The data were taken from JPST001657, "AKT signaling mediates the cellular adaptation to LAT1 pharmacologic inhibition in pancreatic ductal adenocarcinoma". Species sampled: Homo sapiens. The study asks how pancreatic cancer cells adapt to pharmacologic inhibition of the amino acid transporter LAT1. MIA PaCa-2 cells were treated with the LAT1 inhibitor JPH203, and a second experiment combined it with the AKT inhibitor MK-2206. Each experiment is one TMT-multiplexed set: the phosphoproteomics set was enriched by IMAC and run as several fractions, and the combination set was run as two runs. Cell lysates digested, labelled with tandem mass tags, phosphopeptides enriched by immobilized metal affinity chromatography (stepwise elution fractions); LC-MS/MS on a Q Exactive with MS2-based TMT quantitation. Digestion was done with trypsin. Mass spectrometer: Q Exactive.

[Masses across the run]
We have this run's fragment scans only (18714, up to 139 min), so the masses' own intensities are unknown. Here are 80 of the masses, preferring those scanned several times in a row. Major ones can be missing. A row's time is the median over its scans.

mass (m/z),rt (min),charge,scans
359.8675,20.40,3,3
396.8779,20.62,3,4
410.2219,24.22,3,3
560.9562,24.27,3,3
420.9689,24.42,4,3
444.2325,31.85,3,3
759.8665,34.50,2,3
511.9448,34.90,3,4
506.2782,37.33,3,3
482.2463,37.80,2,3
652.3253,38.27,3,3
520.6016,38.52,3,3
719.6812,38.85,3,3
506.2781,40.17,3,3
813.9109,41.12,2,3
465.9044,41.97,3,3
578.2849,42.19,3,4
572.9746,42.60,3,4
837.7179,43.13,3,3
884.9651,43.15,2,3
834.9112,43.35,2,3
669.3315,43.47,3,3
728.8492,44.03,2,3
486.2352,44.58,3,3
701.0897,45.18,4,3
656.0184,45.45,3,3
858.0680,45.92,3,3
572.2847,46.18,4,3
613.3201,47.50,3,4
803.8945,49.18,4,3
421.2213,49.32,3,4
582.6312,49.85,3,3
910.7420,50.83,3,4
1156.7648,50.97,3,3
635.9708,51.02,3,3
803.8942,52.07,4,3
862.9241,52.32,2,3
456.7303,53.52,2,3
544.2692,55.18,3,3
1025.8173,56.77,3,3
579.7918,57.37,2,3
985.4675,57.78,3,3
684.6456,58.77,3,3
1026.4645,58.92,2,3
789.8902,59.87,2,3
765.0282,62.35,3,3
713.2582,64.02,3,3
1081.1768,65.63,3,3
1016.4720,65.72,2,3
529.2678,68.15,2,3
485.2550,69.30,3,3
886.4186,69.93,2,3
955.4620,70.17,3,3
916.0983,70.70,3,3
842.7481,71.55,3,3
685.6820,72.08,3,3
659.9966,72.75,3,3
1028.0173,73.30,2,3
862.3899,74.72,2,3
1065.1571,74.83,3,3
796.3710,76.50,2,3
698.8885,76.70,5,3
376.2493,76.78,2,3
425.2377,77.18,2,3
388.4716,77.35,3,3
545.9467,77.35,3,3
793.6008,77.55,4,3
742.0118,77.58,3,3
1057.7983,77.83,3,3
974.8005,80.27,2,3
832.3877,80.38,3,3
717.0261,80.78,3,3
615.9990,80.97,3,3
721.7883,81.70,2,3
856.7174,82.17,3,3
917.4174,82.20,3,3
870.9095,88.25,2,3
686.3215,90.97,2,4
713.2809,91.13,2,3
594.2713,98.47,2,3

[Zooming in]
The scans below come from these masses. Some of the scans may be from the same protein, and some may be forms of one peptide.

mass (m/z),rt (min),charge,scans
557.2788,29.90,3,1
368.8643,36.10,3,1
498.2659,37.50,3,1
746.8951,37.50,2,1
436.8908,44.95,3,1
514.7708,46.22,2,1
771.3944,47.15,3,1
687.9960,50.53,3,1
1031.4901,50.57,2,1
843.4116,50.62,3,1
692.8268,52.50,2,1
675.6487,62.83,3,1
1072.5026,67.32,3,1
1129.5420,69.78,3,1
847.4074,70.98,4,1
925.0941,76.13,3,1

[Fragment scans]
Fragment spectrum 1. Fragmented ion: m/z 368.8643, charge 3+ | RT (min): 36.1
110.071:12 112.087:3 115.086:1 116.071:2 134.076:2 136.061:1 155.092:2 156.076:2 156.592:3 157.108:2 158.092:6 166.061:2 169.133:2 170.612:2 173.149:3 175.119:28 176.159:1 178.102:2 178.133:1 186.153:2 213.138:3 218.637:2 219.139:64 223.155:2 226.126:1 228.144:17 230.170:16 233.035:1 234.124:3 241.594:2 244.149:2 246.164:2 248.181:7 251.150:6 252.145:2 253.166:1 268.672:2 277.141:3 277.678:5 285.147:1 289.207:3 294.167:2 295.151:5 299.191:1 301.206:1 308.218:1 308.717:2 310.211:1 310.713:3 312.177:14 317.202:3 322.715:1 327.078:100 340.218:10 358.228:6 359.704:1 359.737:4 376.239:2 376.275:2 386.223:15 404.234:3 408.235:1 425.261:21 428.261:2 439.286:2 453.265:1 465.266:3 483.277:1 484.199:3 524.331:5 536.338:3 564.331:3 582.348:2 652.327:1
What each peak is: y1 at 175.119 | y3 at 425.261 | tag ion at 230.170 | b2-H3PO4 at 386.223 | y2 at 312.177 | Imm-H at 110.071 | y1-NH3 at 158.092 | y4 at 524.331 | y2-NH3 at 295.151 | Imm-R-NH3 at 112.087 | b1 at 317.202 | y2(2+) at 156.592 | a1 at 289.207 | b2 at 484.199 | b4-H3PO4 at 582.348 | y2-H2O at 294.167 | y1-H2O at 157.108 | y3-NH3 at 408.235 | b3-H3PO4 at 483.277 | internal-PVL at 310.211
Assignment: [TMT6plex]-SS[Phospho]PVLHR (confidence 95%)

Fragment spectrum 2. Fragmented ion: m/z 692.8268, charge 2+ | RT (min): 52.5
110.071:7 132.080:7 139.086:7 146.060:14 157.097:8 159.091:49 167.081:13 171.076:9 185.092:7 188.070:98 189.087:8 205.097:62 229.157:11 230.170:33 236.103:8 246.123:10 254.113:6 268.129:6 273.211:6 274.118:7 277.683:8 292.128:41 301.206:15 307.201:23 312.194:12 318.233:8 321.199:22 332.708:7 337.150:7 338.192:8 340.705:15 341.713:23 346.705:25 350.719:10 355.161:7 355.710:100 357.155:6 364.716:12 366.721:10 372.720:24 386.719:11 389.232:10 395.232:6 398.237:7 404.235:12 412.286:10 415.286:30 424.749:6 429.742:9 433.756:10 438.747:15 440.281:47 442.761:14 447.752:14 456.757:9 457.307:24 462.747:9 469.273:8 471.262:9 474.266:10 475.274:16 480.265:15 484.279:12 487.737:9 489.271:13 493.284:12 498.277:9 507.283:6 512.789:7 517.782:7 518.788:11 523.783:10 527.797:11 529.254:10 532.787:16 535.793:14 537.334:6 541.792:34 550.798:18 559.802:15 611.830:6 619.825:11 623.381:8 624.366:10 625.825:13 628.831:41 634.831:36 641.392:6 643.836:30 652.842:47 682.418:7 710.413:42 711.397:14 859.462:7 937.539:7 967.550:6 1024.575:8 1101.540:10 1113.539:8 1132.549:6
What each peak is: b5-H3PO4(2+) at 355.710 | y1 at 205.097 | Imm-W at 159.091 | b2-NH3 at 440.281 | b5-H3PO4 at 710.413 | y2 at 292.128 | b9-H3PO4(2+) at 541.792 | tag ion at 230.170 | precursor-H3PO4(2+) at 643.836 | b2 at 457.307 | b1 at 301.206 | b7-H3PO4(2+) at 447.752 | b6-H3PO4(2+) at 404.235 | b4-NH3 at 624.366 | b8-H3PO4(2+) at 498.277 | b7-H2O(2+) at 487.737 | b4-H2O at 623.381 | y2-H2O at 274.118 | a1 at 273.211 | b4 at 641.392 | b3-NH3 at 537.334
Assignment: [TMT6plex]-ARPSS[Phospho]PSTSW (confidence 98%)

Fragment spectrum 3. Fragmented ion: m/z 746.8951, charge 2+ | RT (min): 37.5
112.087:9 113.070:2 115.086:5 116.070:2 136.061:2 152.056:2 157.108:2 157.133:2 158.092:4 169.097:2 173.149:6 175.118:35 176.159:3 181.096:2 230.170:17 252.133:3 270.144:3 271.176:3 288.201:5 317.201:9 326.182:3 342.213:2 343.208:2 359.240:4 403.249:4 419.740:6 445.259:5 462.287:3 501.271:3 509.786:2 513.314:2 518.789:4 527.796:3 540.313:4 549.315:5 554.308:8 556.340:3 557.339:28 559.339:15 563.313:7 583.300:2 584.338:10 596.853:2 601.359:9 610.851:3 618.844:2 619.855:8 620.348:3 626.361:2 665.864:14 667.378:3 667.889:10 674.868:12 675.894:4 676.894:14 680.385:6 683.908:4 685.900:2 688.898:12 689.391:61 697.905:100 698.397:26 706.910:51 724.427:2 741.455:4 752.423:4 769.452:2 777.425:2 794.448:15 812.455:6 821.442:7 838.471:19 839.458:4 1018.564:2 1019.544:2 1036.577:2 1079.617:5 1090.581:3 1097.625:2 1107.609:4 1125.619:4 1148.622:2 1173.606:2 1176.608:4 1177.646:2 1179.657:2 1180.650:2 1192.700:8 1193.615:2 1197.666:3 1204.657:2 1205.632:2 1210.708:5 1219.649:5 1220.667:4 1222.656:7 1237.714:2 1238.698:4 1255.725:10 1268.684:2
What each peak is: precursor-H3PO4(2+) at 697.905 | y1 at 175.118 | y5 at 557.339 | b6-H3PO4 at 838.471 | tag ion at 230.170 | y8-H3PO4 at 794.448 | b3-NH3 at 584.338 | Imm-R-NH3 at 112.087 | b1 at 317.201 | b3 at 601.359 | b9-H3PO4(2+) at 554.308 | b6-H3PO4(2+) at 419.740 | b2 at 445.259 | y2 at 288.201 | b5-NH3 at 752.423 | a5 at 741.455 | y1-NH3 at 158.092 | b8-H3PO4(2+) at 518.789 | y5-NH3 at 540.313 | b9-H3PO4 at 1107.609 | y3 at 359.240 | y2-NH3 at 271.176 | internal-PTA at 270.144 | internal-PTA-H2O at 252.133 | b10-H3PO4(2+) at 610.851 | b5 at 769.452 | y3-NH3 at 342.213 | y6-H3PO4 at 626.361 | y1-H2O at 157.108 | b8-H3PO4 at 1036.577
Assignment: [TMT6plex]-SQRPAS[Phospho]PTAIR (confidence 99%)

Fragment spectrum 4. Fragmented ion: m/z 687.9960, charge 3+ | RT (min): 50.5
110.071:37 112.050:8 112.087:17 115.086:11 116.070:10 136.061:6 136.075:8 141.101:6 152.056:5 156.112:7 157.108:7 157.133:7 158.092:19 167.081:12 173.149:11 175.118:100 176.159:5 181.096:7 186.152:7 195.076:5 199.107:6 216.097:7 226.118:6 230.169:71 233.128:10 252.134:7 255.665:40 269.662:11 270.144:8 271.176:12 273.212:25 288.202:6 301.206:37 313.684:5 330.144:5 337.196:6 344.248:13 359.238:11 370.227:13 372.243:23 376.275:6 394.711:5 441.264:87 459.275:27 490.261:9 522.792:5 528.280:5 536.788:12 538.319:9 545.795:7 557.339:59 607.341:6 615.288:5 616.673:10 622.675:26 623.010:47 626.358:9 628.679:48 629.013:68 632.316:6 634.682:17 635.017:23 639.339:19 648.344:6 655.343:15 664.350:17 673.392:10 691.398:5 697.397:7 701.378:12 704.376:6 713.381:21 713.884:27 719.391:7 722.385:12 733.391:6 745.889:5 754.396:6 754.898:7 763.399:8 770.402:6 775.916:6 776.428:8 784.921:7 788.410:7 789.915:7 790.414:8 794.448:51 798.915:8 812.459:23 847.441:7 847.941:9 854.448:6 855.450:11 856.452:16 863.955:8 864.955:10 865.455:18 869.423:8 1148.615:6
Compared with scan 3, this peptide measures about 569.19 Da heavier. Shared peaks include that scan's y1, y2, y3 and y5.
What each peak is: y1 at 175.118 | b3-H3PO4 at 441.264 | tag ion at 230.169 | y5 at 557.339 | y8-H3PO4 at 794.448 | b1 at 301.206 | y13-H3PO4(2+) isotope at 713.884 | a1 at 273.212 | b2 at 372.243 | y13-H3PO4(2+) at 713.381 | y1-NH3 at 158.092 | Imm-R-NH3 at 112.087 | a2 at 344.248 | y2-NH3 at 271.176 | b5-H3PO4 at 701.378 | b8-H3PO4(2+) at 536.788 | y3 at 359.238 | y6-H3PO4 at 626.358 | b4-H3PO4 at 538.319 | internal-PTA at 270.144 | Imm-Y at 136.075 | b6-H3PO4 at 788.410 | internal-PTA-H2O at 252.134 | y1-H2O at 157.108 | y7-H3PO4 at 697.397 | y2 at 288.202 | y11(2+) at 632.316 | y6-H3PO4(2+) at 313.684
Assignment: [TMT6plex]-AAS[Phospho]PYSQRPAS[Phospho]PTAIR (confidence 85%); alternatively [TMT6plex]-AASPYS[Phospho]QRPAS[Phospho]PTAIR (confidence 10%)
The doubt is over which residue is modified.

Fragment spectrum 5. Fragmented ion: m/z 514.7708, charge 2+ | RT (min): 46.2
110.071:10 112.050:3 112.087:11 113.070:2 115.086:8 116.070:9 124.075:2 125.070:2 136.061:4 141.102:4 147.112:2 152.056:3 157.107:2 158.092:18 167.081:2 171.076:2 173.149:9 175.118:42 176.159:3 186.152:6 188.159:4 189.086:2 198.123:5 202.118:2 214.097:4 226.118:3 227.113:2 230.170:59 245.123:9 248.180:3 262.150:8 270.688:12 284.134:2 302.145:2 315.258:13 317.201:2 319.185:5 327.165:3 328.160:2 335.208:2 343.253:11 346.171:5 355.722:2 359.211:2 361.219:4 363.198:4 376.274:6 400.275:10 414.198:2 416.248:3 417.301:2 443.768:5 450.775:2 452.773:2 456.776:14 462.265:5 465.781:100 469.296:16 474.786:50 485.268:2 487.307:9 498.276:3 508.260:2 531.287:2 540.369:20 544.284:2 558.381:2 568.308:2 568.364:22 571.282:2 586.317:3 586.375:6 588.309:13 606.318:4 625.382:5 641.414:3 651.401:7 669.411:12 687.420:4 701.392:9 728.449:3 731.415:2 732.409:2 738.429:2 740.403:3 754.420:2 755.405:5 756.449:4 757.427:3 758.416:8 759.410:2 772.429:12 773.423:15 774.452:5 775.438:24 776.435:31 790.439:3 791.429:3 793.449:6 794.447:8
What each peak is: precursor-H3PO4(2+) at 465.781 | tag ion at 230.170 | y1 at 175.118 | b4-H3PO4 at 568.364 | y1-NH3 at 158.092 | b3-H3PO4 at 469.296 | a1 at 315.258 | y6-H3PO4 at 588.309 | b5-H3PO4 at 669.411 | b1 at 343.253 | Imm-R-NH3 at 112.087 | b2 at 400.275 | y2-NH3 at 245.123 | y2 at 262.150 | y3-NH3 at 346.171 | y4 at 462.265 | b6-H3PO4 at 756.449 | y3 at 363.198 | y5-H3PO4 at 531.287 | y1-H2O at 157.107
Assignment: [TMT6plex]-IGS[Phospho]VTSR (confidence 98%)

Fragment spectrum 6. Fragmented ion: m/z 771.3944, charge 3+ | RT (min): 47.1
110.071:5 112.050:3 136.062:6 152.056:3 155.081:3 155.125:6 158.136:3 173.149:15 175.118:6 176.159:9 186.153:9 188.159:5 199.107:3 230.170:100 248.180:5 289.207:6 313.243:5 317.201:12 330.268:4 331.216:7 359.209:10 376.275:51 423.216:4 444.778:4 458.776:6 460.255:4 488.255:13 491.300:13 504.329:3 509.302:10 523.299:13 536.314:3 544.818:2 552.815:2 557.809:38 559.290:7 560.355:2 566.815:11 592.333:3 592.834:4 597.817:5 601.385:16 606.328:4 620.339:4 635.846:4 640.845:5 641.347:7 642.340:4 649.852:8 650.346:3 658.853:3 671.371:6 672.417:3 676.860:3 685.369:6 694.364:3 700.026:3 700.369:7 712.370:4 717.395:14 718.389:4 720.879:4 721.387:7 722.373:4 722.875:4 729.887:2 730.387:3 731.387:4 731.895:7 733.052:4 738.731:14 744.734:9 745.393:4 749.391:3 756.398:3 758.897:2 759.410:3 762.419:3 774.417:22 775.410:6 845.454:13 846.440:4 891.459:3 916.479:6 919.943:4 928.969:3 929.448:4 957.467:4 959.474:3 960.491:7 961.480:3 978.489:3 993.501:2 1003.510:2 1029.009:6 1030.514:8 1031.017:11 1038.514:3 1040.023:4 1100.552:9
What each peak is: tag ion at 230.170 | y1 at 376.275 | b6-H3PO4(2+) at 557.809 | y5 at 774.417 | y4 at 717.395 | precursor-H3PO4(3+) at 738.731 | y6 at 845.454 | y2 at 491.300 | b2 at 488.255 | b5(2+) at 523.299 | b1 at 359.209 | b8-H3PO4(2+) at 649.852 | b10-H3PO4(2+) isotope at 721.387 | a1 at 331.216 | y4-NH3 at 700.369 | b3 at 559.290 | b9-H3PO4(2+) at 685.369 | y7 at 916.479 | b4(2+) at 458.776 | y3 at 620.339 | b10-H3PO4(2+) at 720.879 | b7-H3PO4(2+) at 606.328 | a2 at 460.255 | b11-H3PO4(2+) at 749.391 | y5-H2O at 756.398 | y8 at 1003.510
Assignment: [TMT6plex]-EEAK[TMT6plex]ES[Phospho]PSAAGPEDK[TMT6plex] (confidence 98%)

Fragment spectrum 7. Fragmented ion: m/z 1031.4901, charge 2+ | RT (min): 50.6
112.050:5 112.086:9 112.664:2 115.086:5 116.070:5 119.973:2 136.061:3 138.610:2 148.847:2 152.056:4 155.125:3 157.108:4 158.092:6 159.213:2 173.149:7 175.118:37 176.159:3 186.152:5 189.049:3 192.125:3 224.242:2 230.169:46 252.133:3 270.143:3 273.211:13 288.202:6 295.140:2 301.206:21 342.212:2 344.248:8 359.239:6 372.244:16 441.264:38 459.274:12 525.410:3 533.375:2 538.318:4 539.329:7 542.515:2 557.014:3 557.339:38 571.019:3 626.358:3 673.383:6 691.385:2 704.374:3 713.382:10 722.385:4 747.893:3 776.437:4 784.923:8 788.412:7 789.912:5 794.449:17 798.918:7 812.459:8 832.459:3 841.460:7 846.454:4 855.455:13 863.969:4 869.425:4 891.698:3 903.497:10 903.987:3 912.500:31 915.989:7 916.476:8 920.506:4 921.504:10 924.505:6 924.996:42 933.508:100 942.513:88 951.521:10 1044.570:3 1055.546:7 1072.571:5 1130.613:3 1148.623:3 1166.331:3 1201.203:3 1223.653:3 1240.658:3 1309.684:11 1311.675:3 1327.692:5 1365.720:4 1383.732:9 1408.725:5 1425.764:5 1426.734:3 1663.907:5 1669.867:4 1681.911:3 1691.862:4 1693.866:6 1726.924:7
The same neutral mass as scan 4, at another charge and at about the same time. Recurring here: scan 4's b1, b2, y1, y2, y3 and y5.
What each peak is: tag ion at 230.169 | b3-H3PO4 at 441.264 | y5 at 557.339 | y1 at 175.118 | b1 at 301.206 | y8-H3PO4 at 794.449 | b2 at 372.244 | a1 at 273.211 | y13-H3PO4(2+) at 713.382 | Imm-R-NH3 at 112.086 | a2 at 344.248 | b7-H3PO4 at 916.476 | b6-H3PO4 at 788.412 | y5-H2O at 539.329 | y3 at 359.239 | y1-NH3 at 158.092 | y2 at 288.202 | b8-H3PO4 at 1072.571 | y13-H3PO4 at 1425.764 | y1-H2O at 157.108 | b4-H3PO4 at 538.318 | internal-PTA at 270.143 | internal-PTA-H2O at 252.133 | b10-H3PO4 at 1240.658 | y6-H3PO4 at 626.358 | y3-NH3 at 342.212
Assignment: [TMT6plex]-AAS[Phospho]PYSQRPAS[Phospho]PTAIR (confidence 85%); alternatively [TMT6plex]-AAS[Phospho]PYSQRPASPT[Phospho]AIR (confidence 10%)
The doubt is over which residue is modified.

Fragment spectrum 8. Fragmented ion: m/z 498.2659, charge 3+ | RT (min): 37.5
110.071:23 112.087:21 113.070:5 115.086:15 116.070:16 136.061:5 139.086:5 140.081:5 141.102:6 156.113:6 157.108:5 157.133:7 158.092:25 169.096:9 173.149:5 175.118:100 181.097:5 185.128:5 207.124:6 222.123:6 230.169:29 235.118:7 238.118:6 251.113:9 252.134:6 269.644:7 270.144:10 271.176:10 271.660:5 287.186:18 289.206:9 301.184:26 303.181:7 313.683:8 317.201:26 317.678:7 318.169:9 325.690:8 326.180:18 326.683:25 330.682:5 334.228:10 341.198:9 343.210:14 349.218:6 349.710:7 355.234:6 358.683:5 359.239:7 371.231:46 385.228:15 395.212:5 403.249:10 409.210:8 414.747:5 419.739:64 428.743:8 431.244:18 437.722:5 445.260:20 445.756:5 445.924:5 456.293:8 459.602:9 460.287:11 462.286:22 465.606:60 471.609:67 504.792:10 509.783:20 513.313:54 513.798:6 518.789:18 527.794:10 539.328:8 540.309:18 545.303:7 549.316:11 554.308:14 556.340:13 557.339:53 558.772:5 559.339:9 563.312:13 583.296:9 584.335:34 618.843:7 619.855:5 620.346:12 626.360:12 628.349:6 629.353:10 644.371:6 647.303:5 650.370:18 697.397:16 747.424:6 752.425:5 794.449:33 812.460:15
Same neutral mass as scan 3, at another charge and at about the same time. Shared peaks include scan 3's b1, b2, y1, y3 and y5.
What each peak is: y1 at 175.118 | b6-H3PO4(2+) at 419.739 | precursor-H3PO4(3+) at 465.606 | y5 at 557.339 | b3-NH3 at 584.335 | y8-H3PO4 at 794.449 | tag ion at 230.169 | b3(2+) at 301.184 | b1 at 317.201 | y1-NH3 at 158.092 | Imm-R-NH3 at 112.087 | b2 at 445.260 | y5-NH3 at 540.309 | b8-H3PO4(2+) at 518.789 | y7-H3PO4 at 697.397 | b5(2+) at 385.228 | b9-H3PO4(2+) at 554.308 | y6-H3PO4 at 626.360 | y4 at 460.287 | y2-NH3 at 271.176 | internal-PTA at 270.144 | internal-PA at 169.096 | a1 at 289.206 | b4-NH3(2+) at 341.198 | y6-H3PO4(2+) at 313.683 | y5-H2O at 539.328 | y3 at 359.239 | b4(2+) at 349.710 | internal-AI-CO at 157.133 | internal-PA-CO at 141.102 | internal-PTA-H2O at 252.134 | b8-H2O(2+) at 558.772 | y1-H2O at 157.108 | b5-NH3 at 752.425 | internal-AI at 185.128
Assignment: [TMT6plex]-SQRPAS[Phospho]PTAIR (confidence 99%)

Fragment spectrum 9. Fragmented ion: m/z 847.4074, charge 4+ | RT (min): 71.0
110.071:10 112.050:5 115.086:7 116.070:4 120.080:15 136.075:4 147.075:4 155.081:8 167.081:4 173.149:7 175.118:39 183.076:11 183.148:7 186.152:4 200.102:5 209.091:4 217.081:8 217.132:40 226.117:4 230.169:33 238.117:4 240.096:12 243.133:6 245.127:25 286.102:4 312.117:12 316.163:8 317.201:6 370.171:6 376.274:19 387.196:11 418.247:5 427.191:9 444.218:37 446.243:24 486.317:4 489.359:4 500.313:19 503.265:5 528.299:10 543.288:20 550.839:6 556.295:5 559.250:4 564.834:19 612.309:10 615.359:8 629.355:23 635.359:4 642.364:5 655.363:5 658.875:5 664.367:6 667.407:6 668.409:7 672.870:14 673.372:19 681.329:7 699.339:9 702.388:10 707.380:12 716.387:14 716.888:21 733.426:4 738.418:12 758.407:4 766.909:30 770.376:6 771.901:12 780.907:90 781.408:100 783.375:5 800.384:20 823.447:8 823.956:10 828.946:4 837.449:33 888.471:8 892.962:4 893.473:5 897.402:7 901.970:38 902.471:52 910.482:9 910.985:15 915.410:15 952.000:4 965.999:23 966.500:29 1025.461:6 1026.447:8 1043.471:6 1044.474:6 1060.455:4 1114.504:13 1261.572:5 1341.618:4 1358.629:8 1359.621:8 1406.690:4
What each peak is: b10(2+) isotope at 781.408 | b10(2+) at 780.907 | b12(2+) isotope at 902.471 | internal-PF-CO at 217.132 | y1 at 175.118 | b12(2+) at 901.970 | y4 at 444.218 | tag ion at 230.169 | b11(2+) at 837.449 | b13(2+) isotope at 966.500 | internal-PF at 245.127 | b2 at 446.243 | b7(2+) at 629.355 | b13(2+) at 965.999 | b9(2+) isotope at 716.888 | y8-H3PO4 at 800.384 | b6(2+) at 564.834 | b5(2+) at 500.313 | b8(2+) isotope at 673.372 | Imm-F at 120.080 | y9-H3PO4 at 915.410 | b8(2+) at 672.870 | b9(2+) at 716.387 | y11-H3PO4 at 1114.504 | b10-H2O(2+) at 771.901 | b9-H2O(2+) at 707.380 | y3 at 387.196 | y6-H3PO4 at 612.309 | y7-H3PO4 at 699.339 | y4-NH3 at 427.191 | y13-H3PO4 isotope at 1359.621 | internal-ES at 217.081 | internal-PFA at 316.163 | y13-H3PO4 at 1358.629 | internal-GP at 155.081 | y3-NH3 at 370.171 | b1 at 317.201 | internal-EL at 243.133 | y10-H3PO4 isotope at 1044.474 | y10-H3PO4 at 1043.471 | internal-AQ at 200.102 | y12-H3PO4 at 1261.572 | a2 at 418.247 | b4 at 642.364 | b12-H2O(2+) at 892.962 | internal-PFAQD at 559.250 | internal-QP at 226.117
Assignment: [TMT6plex]-SEPVK[TMT6plex]EESSELEQPFAQDTSS[Phospho]VGPDR (confidence 80%); alternatively [TMT6plex]-SEPVK[TMT6plex]EESSELEQPFAQDTS[Phospho]SVGPDR (confidence 15%)
The doubt is over which residue is modified.

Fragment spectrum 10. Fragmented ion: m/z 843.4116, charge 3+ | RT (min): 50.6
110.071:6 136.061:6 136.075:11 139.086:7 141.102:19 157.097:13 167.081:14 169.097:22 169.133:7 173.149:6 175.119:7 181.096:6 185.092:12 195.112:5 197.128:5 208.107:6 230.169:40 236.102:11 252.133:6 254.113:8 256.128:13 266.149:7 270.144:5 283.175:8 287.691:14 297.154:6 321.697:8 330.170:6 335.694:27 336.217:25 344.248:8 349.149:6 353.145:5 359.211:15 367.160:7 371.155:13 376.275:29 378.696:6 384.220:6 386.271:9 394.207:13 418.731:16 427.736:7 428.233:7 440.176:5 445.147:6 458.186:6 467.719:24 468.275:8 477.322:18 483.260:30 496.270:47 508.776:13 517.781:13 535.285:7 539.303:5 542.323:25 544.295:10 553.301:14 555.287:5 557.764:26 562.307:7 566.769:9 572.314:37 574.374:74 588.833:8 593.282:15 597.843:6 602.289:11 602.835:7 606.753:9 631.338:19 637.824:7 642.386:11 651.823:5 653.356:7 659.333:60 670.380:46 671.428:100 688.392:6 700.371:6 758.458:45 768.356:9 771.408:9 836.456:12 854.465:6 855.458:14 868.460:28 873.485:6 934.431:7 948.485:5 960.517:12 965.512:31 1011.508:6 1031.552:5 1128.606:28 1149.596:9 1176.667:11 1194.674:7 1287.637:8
What each peak is: y4 at 671.428 | y3 at 574.374 | b4-H3PO4 at 670.380 | y5 at 758.458 | tag ion at 230.169 | y1 at 376.275 | y9 at 1128.606 | b4-H3PO4(2+) at 335.694 | y4(2+) at 336.217 | b3-H3PO4 at 542.323 | b6-H3PO4(2+) at 467.719 | y2 at 477.322 | y3(2+) at 287.691 | internal-PAS at 256.128 | internal-PASD at 371.155 | y7 at 960.517 | b9-H3PO4(2+) at 602.289 | b1 at 386.271 | b4 at 768.356 | b8-H2O(2+) at 606.753 | b8-H3PO4(2+) at 566.769 | b6-H3PO4 at 934.431 | internal-PTA-H2O at 252.133 | internal-PASDS at 458.186 | y6 at 873.485 | b5-H3PO4(2+) at 384.220 | b10-H3PO4(2+) at 651.823 | y8 at 1031.552 | internal-PTA at 270.144
Assignment: [TMT6plex]-RSS[Phospho]QPS[Phospho]PTAVPASDSPPTK[TMT6plex] (confidence 35%); alternatively [TMT6plex]-RS[Phospho]SQPS[Phospho]PTAVPASDSPPTK[TMT6plex] (confidence 25%); alternatively [TMT6plex]-RSS[Phospho]QPSPT[Phospho]AVPASDSPPTK[TMT6plex] (confidence 20%); alternatively [TMT6plex]-RS[Phospho]SQPSPT[Phospho]AVPASDSPPTK[TMT6plex] (confidence 15%)
The doubt is over which residue is modified.

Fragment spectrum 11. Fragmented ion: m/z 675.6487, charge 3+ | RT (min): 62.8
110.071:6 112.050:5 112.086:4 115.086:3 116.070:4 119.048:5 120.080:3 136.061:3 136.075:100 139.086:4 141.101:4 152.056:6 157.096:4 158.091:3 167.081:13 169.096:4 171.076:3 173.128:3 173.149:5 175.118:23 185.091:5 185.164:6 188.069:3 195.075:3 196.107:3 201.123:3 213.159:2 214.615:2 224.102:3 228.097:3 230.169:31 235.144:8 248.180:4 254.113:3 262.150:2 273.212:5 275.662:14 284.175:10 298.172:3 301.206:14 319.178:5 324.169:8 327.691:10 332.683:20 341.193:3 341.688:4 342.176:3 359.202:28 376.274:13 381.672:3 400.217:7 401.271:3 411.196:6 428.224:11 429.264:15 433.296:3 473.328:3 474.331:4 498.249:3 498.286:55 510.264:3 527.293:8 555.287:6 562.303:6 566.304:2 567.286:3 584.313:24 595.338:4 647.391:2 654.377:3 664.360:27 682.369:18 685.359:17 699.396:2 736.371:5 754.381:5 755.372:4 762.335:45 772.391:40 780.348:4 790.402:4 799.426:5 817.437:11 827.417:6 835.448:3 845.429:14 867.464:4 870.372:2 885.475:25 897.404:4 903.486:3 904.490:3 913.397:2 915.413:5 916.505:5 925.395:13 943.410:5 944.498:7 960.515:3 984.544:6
What each peak is: Imm-Y at 136.075 | b3-H3PO4 at 498.286 | b5-H2O at 762.335 | y8-H3PO4 at 772.391 | tag ion at 230.169 | y3 at 359.202 | y9-H3PO4 at 885.475 | y6-H3PO4 at 584.313 | y1 at 175.118 | b5-H3PO4 at 682.369 | y7-H3PO4 at 685.359 | b2 at 429.264 | b1 at 301.206 | b6-H3PO4 at 845.429 | b6-H2O at 925.395 | internal-PS-H2O at 167.081 | y4-H3PO4 at 428.224 | y5-H3PO4 at 527.293 | b7-H3PO4 at 944.498 | internal-VI-CO at 185.164 | y10-H3PO4 at 984.544 | a1 at 273.212 | b6 at 943.410 | internal-PS at 185.091 | a6 at 915.413 | internal-GV at 157.096 | Imm-R-NH3 at 112.086 | b4-H3PO4 at 595.338 | b5 at 780.348 | y3-NH3 at 342.176 | y1-NH3 at 158.091 | y3-H2O at 341.193 | internal-IS at 201.123 | a2 at 401.271 | internal-IS-CO at 173.128 | internal-VI at 213.159 | y2 at 262.150 | y8 at 870.372 | y4-H3PO4(2+) at 214.615
Assignment: [TMT6plex]-AQS[Phospho]PSYVISTGVS[Phospho]PSR (confidence 99%)

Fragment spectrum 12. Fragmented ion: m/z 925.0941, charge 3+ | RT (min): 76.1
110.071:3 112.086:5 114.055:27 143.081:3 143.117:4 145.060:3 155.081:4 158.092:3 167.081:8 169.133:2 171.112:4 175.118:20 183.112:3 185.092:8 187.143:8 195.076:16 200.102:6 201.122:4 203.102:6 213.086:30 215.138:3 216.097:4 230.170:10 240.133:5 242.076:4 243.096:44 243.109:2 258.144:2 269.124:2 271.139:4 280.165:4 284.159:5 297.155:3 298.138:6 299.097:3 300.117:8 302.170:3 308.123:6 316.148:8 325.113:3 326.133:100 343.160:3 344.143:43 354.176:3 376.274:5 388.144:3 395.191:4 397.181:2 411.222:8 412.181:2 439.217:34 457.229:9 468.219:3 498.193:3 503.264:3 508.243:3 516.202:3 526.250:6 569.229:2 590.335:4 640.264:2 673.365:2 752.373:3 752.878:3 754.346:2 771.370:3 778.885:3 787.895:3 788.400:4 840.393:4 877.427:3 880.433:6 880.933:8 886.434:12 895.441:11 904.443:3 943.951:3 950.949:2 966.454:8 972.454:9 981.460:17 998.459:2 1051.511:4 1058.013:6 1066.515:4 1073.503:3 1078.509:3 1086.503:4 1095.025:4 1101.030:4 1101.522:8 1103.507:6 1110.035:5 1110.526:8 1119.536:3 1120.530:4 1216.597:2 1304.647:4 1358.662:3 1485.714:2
What each peak is: b3-H2O at 326.133 | b2 at 243.096 | b3 at 344.143 | b4-H2O at 439.217 | b1 at 114.055 | y1 at 175.118 | y22-H3PO4(2+) at 981.460 | y20-H3PO4(2+) at 895.441 | b4 at 457.229 | a3 at 316.148 | internal-TL-CO at 187.143 | internal-GAA at 200.102 | b5-H2O at 526.250 | y25-H3PO4(2+) at 1110.035 | internal-LSG-H2O at 240.133 | internal-TLS-H2O at 284.159 | Imm-R-NH3 at 112.086 | y24-H3PO4(2+) at 1066.515 | internal-AAGA at 271.139 | internal-SGA at 216.097 | y11-H3PO4 at 1120.530 | y5 at 590.335 | internal-GL-CO at 143.117 | internal-LS at 201.122 | y7-H3PO4 at 788.400 | y13-H3PO4 at 1304.647 | internal-GL at 171.112 | y16-H3PO4(2+) isotope at 752.878 | internal-SG at 145.060 | internal-AA at 143.081 | y1-NH3 at 158.092 | internal-LS-H2O at 183.112 | internal-TL at 215.138 | y16-H3PO4(2+) at 752.373 | internal-TLS at 302.170 | y17-H3PO4(2+) at 787.895 | internal-GLGD at 343.160 | internal-LSG at 258.144
Assignment: [Acetyl]-AETLSGLGDSGAAGAAALSSASS[Phospho]ETGTRR (confidence 40%); alternatively [Acetyl]-AETLSGLGDSGAAGAAALS[Phospho]SASSETGTRR (confidence 25%); alternatively [Acetyl]-AETLSGLGDSGAAGAAALSSAS[Phospho]SETGTRR (confidence 15%); alternatively [Acetyl]-AETLSGLGDSGAAGAAALSS[Phospho]ASSETGTRR (confidence 15%)
The doubt is over which residue is modified.

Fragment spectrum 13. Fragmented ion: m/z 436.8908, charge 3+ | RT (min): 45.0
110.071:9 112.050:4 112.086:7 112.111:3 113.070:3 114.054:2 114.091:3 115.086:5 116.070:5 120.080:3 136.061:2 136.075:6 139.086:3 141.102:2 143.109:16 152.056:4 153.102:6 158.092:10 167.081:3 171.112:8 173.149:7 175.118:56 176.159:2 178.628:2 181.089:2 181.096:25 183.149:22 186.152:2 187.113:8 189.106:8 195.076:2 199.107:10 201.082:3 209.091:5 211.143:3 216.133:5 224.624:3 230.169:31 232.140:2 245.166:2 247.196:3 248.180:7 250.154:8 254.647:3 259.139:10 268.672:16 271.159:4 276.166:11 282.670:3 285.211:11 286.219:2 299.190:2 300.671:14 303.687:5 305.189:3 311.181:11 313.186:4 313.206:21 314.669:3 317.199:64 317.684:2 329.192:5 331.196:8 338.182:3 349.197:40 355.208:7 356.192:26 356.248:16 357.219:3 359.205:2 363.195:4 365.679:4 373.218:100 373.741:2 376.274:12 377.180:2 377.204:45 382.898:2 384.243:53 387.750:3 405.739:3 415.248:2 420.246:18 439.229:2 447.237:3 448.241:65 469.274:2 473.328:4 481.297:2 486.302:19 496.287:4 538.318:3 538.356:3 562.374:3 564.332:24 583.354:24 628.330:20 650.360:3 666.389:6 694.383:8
What each peak is: y3 at 373.218 | b2 at 448.241 | y1 at 175.118 | b2-CH4SO at 384.243 | b1 at 377.204 | tag ion at 230.169 | y3-NH3 at 356.192 | internal-PT-H2O at 181.096 | y5 at 583.354 | internal-PI-CO at 183.149 | b4-H3PO4 at 628.330 | y4 at 486.302 | a2 at 420.246 | y2 at 276.166 | y1-NH3 at 158.092 | y2-NH3 at 259.139 | internal-PT at 199.107 | y3(2+) at 187.113 | internal-PT-CO at 171.112 | Imm-R-NH3 at 112.086 | y3-H2O at 355.208 | y6-H3PO4 at 666.389 | internal-PI at 211.143 | b3-CH4SO at 481.297 | y4-NH3 at 469.274
Assignment: [TMT6plex]-M[Oxidation]APT[Phospho]PIPTR (confidence 99%)

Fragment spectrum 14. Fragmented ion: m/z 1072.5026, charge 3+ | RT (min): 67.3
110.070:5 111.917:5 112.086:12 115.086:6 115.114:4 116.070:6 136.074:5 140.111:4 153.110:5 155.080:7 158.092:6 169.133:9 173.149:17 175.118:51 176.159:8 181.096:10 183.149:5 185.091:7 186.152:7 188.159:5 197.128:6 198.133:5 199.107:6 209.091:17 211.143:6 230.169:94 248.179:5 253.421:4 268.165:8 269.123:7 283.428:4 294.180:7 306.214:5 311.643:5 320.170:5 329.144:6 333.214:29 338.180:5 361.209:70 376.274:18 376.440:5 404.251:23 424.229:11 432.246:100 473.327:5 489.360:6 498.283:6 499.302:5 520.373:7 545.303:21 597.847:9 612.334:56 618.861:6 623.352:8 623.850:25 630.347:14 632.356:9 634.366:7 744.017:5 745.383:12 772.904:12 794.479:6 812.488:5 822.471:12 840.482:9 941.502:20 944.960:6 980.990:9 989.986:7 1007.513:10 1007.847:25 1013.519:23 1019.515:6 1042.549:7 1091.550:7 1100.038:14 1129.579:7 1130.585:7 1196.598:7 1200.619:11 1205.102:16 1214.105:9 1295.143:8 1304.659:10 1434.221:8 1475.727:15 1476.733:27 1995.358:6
What each peak is: b2 at 432.246 | tag ion at 230.169 | b1 at 361.209 | b4-H2O at 612.334 | y1 at 175.118 | a1 at 333.214 | a2 at 404.251 | y4 at 545.303 | y8 at 941.502 | y14 at 1475.727 | b4 at 630.347 | Imm-R-NH3 at 112.086 | b6-H2O at 822.471 | y6 at 745.383 | y11 at 1200.619 | internal-PT-H2O at 181.096 | b6 at 840.482 | internal-PV-CO at 169.133 | b10-H3PO4(2+) at 632.356 | b9(2+) at 597.847 | internal-PVA at 268.165 | y9 at 1042.549 | y10 isotope at 1130.585 | y10 at 1129.579 | internal-PI at 211.143 | y1-NH3 at 158.092 | internal-PT at 199.107 | internal-PV at 197.128 | internal-AEQ at 329.144 | a6 at 812.488 | internal-PI-CO at 183.149
Assignment: [TMT6plex]-MAPTPIPTRS[Phospho]PS[Phospho]DSSTASTPVAEQIER (confidence 85%); alternatively something unlisted (confidence 15%)

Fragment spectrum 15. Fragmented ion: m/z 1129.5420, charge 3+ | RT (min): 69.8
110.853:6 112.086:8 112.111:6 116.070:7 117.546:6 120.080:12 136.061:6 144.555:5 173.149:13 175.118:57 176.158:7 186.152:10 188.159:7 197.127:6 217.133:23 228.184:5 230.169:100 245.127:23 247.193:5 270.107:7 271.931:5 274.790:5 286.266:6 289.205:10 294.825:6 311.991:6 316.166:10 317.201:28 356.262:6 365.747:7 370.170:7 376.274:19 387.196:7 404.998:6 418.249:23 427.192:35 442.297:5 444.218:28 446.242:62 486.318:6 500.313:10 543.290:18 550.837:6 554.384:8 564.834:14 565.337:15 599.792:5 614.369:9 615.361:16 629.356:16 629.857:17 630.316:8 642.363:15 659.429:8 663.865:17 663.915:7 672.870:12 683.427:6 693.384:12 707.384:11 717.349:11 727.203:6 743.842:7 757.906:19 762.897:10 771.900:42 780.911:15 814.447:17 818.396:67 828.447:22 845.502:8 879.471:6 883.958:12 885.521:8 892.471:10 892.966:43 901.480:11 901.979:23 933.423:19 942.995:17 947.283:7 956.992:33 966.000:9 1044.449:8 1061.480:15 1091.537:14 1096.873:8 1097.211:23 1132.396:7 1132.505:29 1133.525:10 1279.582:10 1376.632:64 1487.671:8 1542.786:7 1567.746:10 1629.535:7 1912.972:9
What each peak is: tag ion at 230.169 | y8 at 818.396 | y13 at 1376.632 | b2 at 446.242 | y1 at 175.118 | b12-H3PO4(2+) at 892.966 | b10-H3PO4(2+) at 771.900 | y4-NH3 at 427.192 | b13-H3PO4(2+) at 956.992 | y4 at 444.218 | b1 at 317.201 | internal-PF-CO at 217.133 | precursor-H3PO4(3+) isotope at 1097.211 | a2 at 418.249 | internal-PF at 245.127 | b11-H3PO4(2+) at 828.447 | y9 at 933.423 | b3 at 543.290 | b7(2+) isotope at 629.857 | b8-H2O(2+) at 663.865 | b7(2+) at 629.356 | y10 at 1061.480 | b4 at 642.363 | b6(2+) isotope at 565.337 | b6(2+) at 564.834 | b8(2+) at 672.870 | Imm-F at 120.080 | y7 at 717.349 | b9-H3PO4(2+) at 707.384 | b5(2+) at 500.313 | y12 at 1279.582 | internal-PFA at 316.166 | a1 at 289.205 | a4 at 614.369 | b13-H3PO4 at 1912.972 | y10-NH3 at 1044.449 | internal-PVK[TMT6plex] at 554.384 | precursor-H3PO4(3+) at 1096.873 | y14-NH3 at 1487.671 | Imm-R-NH3 at 112.086 | y6 at 630.316 | internal-GPD at 270.107 | y3 at 387.196 | y3-NH3 at 370.170 | b10-H3PO4 at 1542.786 | y14-H2O(2+) at 743.842 | internal-EPVK[TMT6plex] at 683.427 | internal-PV at 197.127
Assignment: [TMT6plex]-SEPVK[TMT6plex]EESS[Phospho]ELEQPFAQDTSSVGPDR (confidence 50%); alternatively [TMT6plex]-SEPVK[TMT6plex]EES[Phospho]SELEQPFAQDTSSVGPDR (confidence 50%)
The doubt is over which residue is modified.

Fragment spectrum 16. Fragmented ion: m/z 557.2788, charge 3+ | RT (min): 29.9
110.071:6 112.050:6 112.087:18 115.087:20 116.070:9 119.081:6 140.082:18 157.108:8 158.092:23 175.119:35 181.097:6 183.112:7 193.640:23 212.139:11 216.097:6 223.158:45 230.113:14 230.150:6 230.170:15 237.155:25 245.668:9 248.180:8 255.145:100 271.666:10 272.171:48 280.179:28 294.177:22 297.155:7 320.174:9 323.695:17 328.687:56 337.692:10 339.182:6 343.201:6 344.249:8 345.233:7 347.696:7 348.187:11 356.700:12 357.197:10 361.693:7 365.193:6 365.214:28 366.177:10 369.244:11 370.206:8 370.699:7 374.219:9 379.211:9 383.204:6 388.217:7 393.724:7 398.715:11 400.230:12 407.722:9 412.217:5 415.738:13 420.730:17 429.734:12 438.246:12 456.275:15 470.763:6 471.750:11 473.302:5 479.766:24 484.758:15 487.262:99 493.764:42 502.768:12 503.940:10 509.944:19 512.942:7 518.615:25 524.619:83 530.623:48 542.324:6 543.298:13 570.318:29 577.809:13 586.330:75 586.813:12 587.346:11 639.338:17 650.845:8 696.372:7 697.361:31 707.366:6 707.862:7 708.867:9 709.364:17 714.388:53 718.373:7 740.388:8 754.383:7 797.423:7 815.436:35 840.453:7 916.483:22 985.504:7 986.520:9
What each peak is: y2-NH3 at 255.145 | y4 at 487.262 | precursor-H3PO4(3+) at 524.619 | y5 at 586.330 | b4-H3PO4(2+) at 328.687 | y6 at 714.388 | y2 at 272.171 | b7-H3PO4(2+) at 493.764 | y7 at 815.436 | y1 at 175.119 | y6-NH3 at 697.361 | b3-NH3 at 570.318 | b2(2+) at 237.155 | b1(2+) at 193.640 | y1-NH3 at 158.092 | b3(2+) at 294.177 | y8 at 916.483 | Imm-R-NH3 at 112.087 | tag ion at 230.170 | b2-NH3 at 456.275 | internal-TQ at 230.113 | b8-H3PO4(2+) at 543.298 | b6-H3PO4(2+) at 429.734 | y3 at 400.230 | b9-H3PO4(2+) at 586.813 | b3 at 587.346 | b7-H3PO4 at 986.520 | b5-H3PO4(2+) at 379.211 | b10-H3PO4(2+) at 650.845 | y1-H2O at 157.108 | y7-H2O at 797.423 | y6-H2O at 696.372 | y9-H3PO4 at 985.504 | y3-NH3 at 383.204 | internal-SQ at 216.097 | internal-VSQP at 412.217 | b2 at 473.302
Assignment: [TMT6plex]-RSNS[Phospho]TTQVSQPR (confidence 98%)

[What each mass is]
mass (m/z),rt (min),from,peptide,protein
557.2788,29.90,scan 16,[TMT6plex]-RSNS[Phospho]TTQVSQPR,CEP131
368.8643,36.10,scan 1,[TMT6plex]-SS[Phospho]PVLHR,DBN1
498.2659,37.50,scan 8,[TMT6plex]-SQRPAS[Phospho]PTAIR,PKP4
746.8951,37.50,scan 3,[TMT6plex]-SQRPAS[Phospho]PTAIR,PKP4
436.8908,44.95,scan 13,[TMT6plex]-M[Oxidation]APT[Phospho]PIPTR,DBN1
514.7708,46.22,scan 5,[TMT6plex]-IGS[Phospho]VTSR,PKP4
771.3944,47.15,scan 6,[TMT6plex]-EEAK[TMT6plex]ES[Phospho]PSAAGPEDK[TMT6plex],MAP7D1
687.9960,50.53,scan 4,[TMT6plex]-AAS[Phospho]PYSQRPAS[Phospho]PTAIR (site uncertain),PKP4
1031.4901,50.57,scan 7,[TMT6plex]-AAS[Phospho]PYSQRPAS[Phospho]PTAIR (site uncertain),PKP4
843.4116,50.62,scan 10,[TMT6plex]-RSS[Phospho]QPS[Phospho]PTAVPASDSPPTK[TMT6plex] (site uncertain),MAP7D1
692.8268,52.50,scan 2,[TMT6plex]-ARPSS[Phospho]PSTSW,MAP7D1
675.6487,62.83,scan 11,[TMT6plex]-AQS[Phospho]PSYVISTGVS[Phospho]PSR,PKP4
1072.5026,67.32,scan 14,[TMT6plex]-MAPTPIPTRS[Phospho]PS[Phospho]DSSTASTPVAEQIER,DBN1
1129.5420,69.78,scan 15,[TMT6plex]-SEPVK[TMT6plex]EESS[Phospho]ELEQPFAQDTSSVGPDR (site uncertain),SAFB (or a close relative)
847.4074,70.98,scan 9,[TMT6plex]-SEPVK[TMT6plex]EESSELEQPFAQDTSS[Phospho]VGPDR (site uncertain),SAFB (or a close relative)
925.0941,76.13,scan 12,[Acetyl]-AETLSGLGDSGAAGAAALSSASS[Phospho]ETGTRR (site uncertain),SAFB

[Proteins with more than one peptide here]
- Scans 1, 13 and 14: 3 peptides of Drebrin (DBN1, Q16643). These scans cover residues 141-147 and 328-354 of its 649 residues.
- Scans 2, 6 and 10: 3 peptides of MAP7 domain-containing protein 1 (MAP7D1, Q3KQU3). These scans cover residues 111-129, 465-474 and 512-526 of its 841 residues.
- Scans 3, 4, 5, 7, 8 and 11: 4 peptides of Plakophilin-4 (PKP4, Q99569). These scans cover residues 219-234, 271-286 and 288-294 of its 1192 residues.
- Scans 9, 12 and 15: 2 peptides of Scaffold attachment factor B1 (SAFB, Q15424). These scans cover residues 2-30 and 227-252 of its 915 residues. 1 of the peptides could also come from a close relative.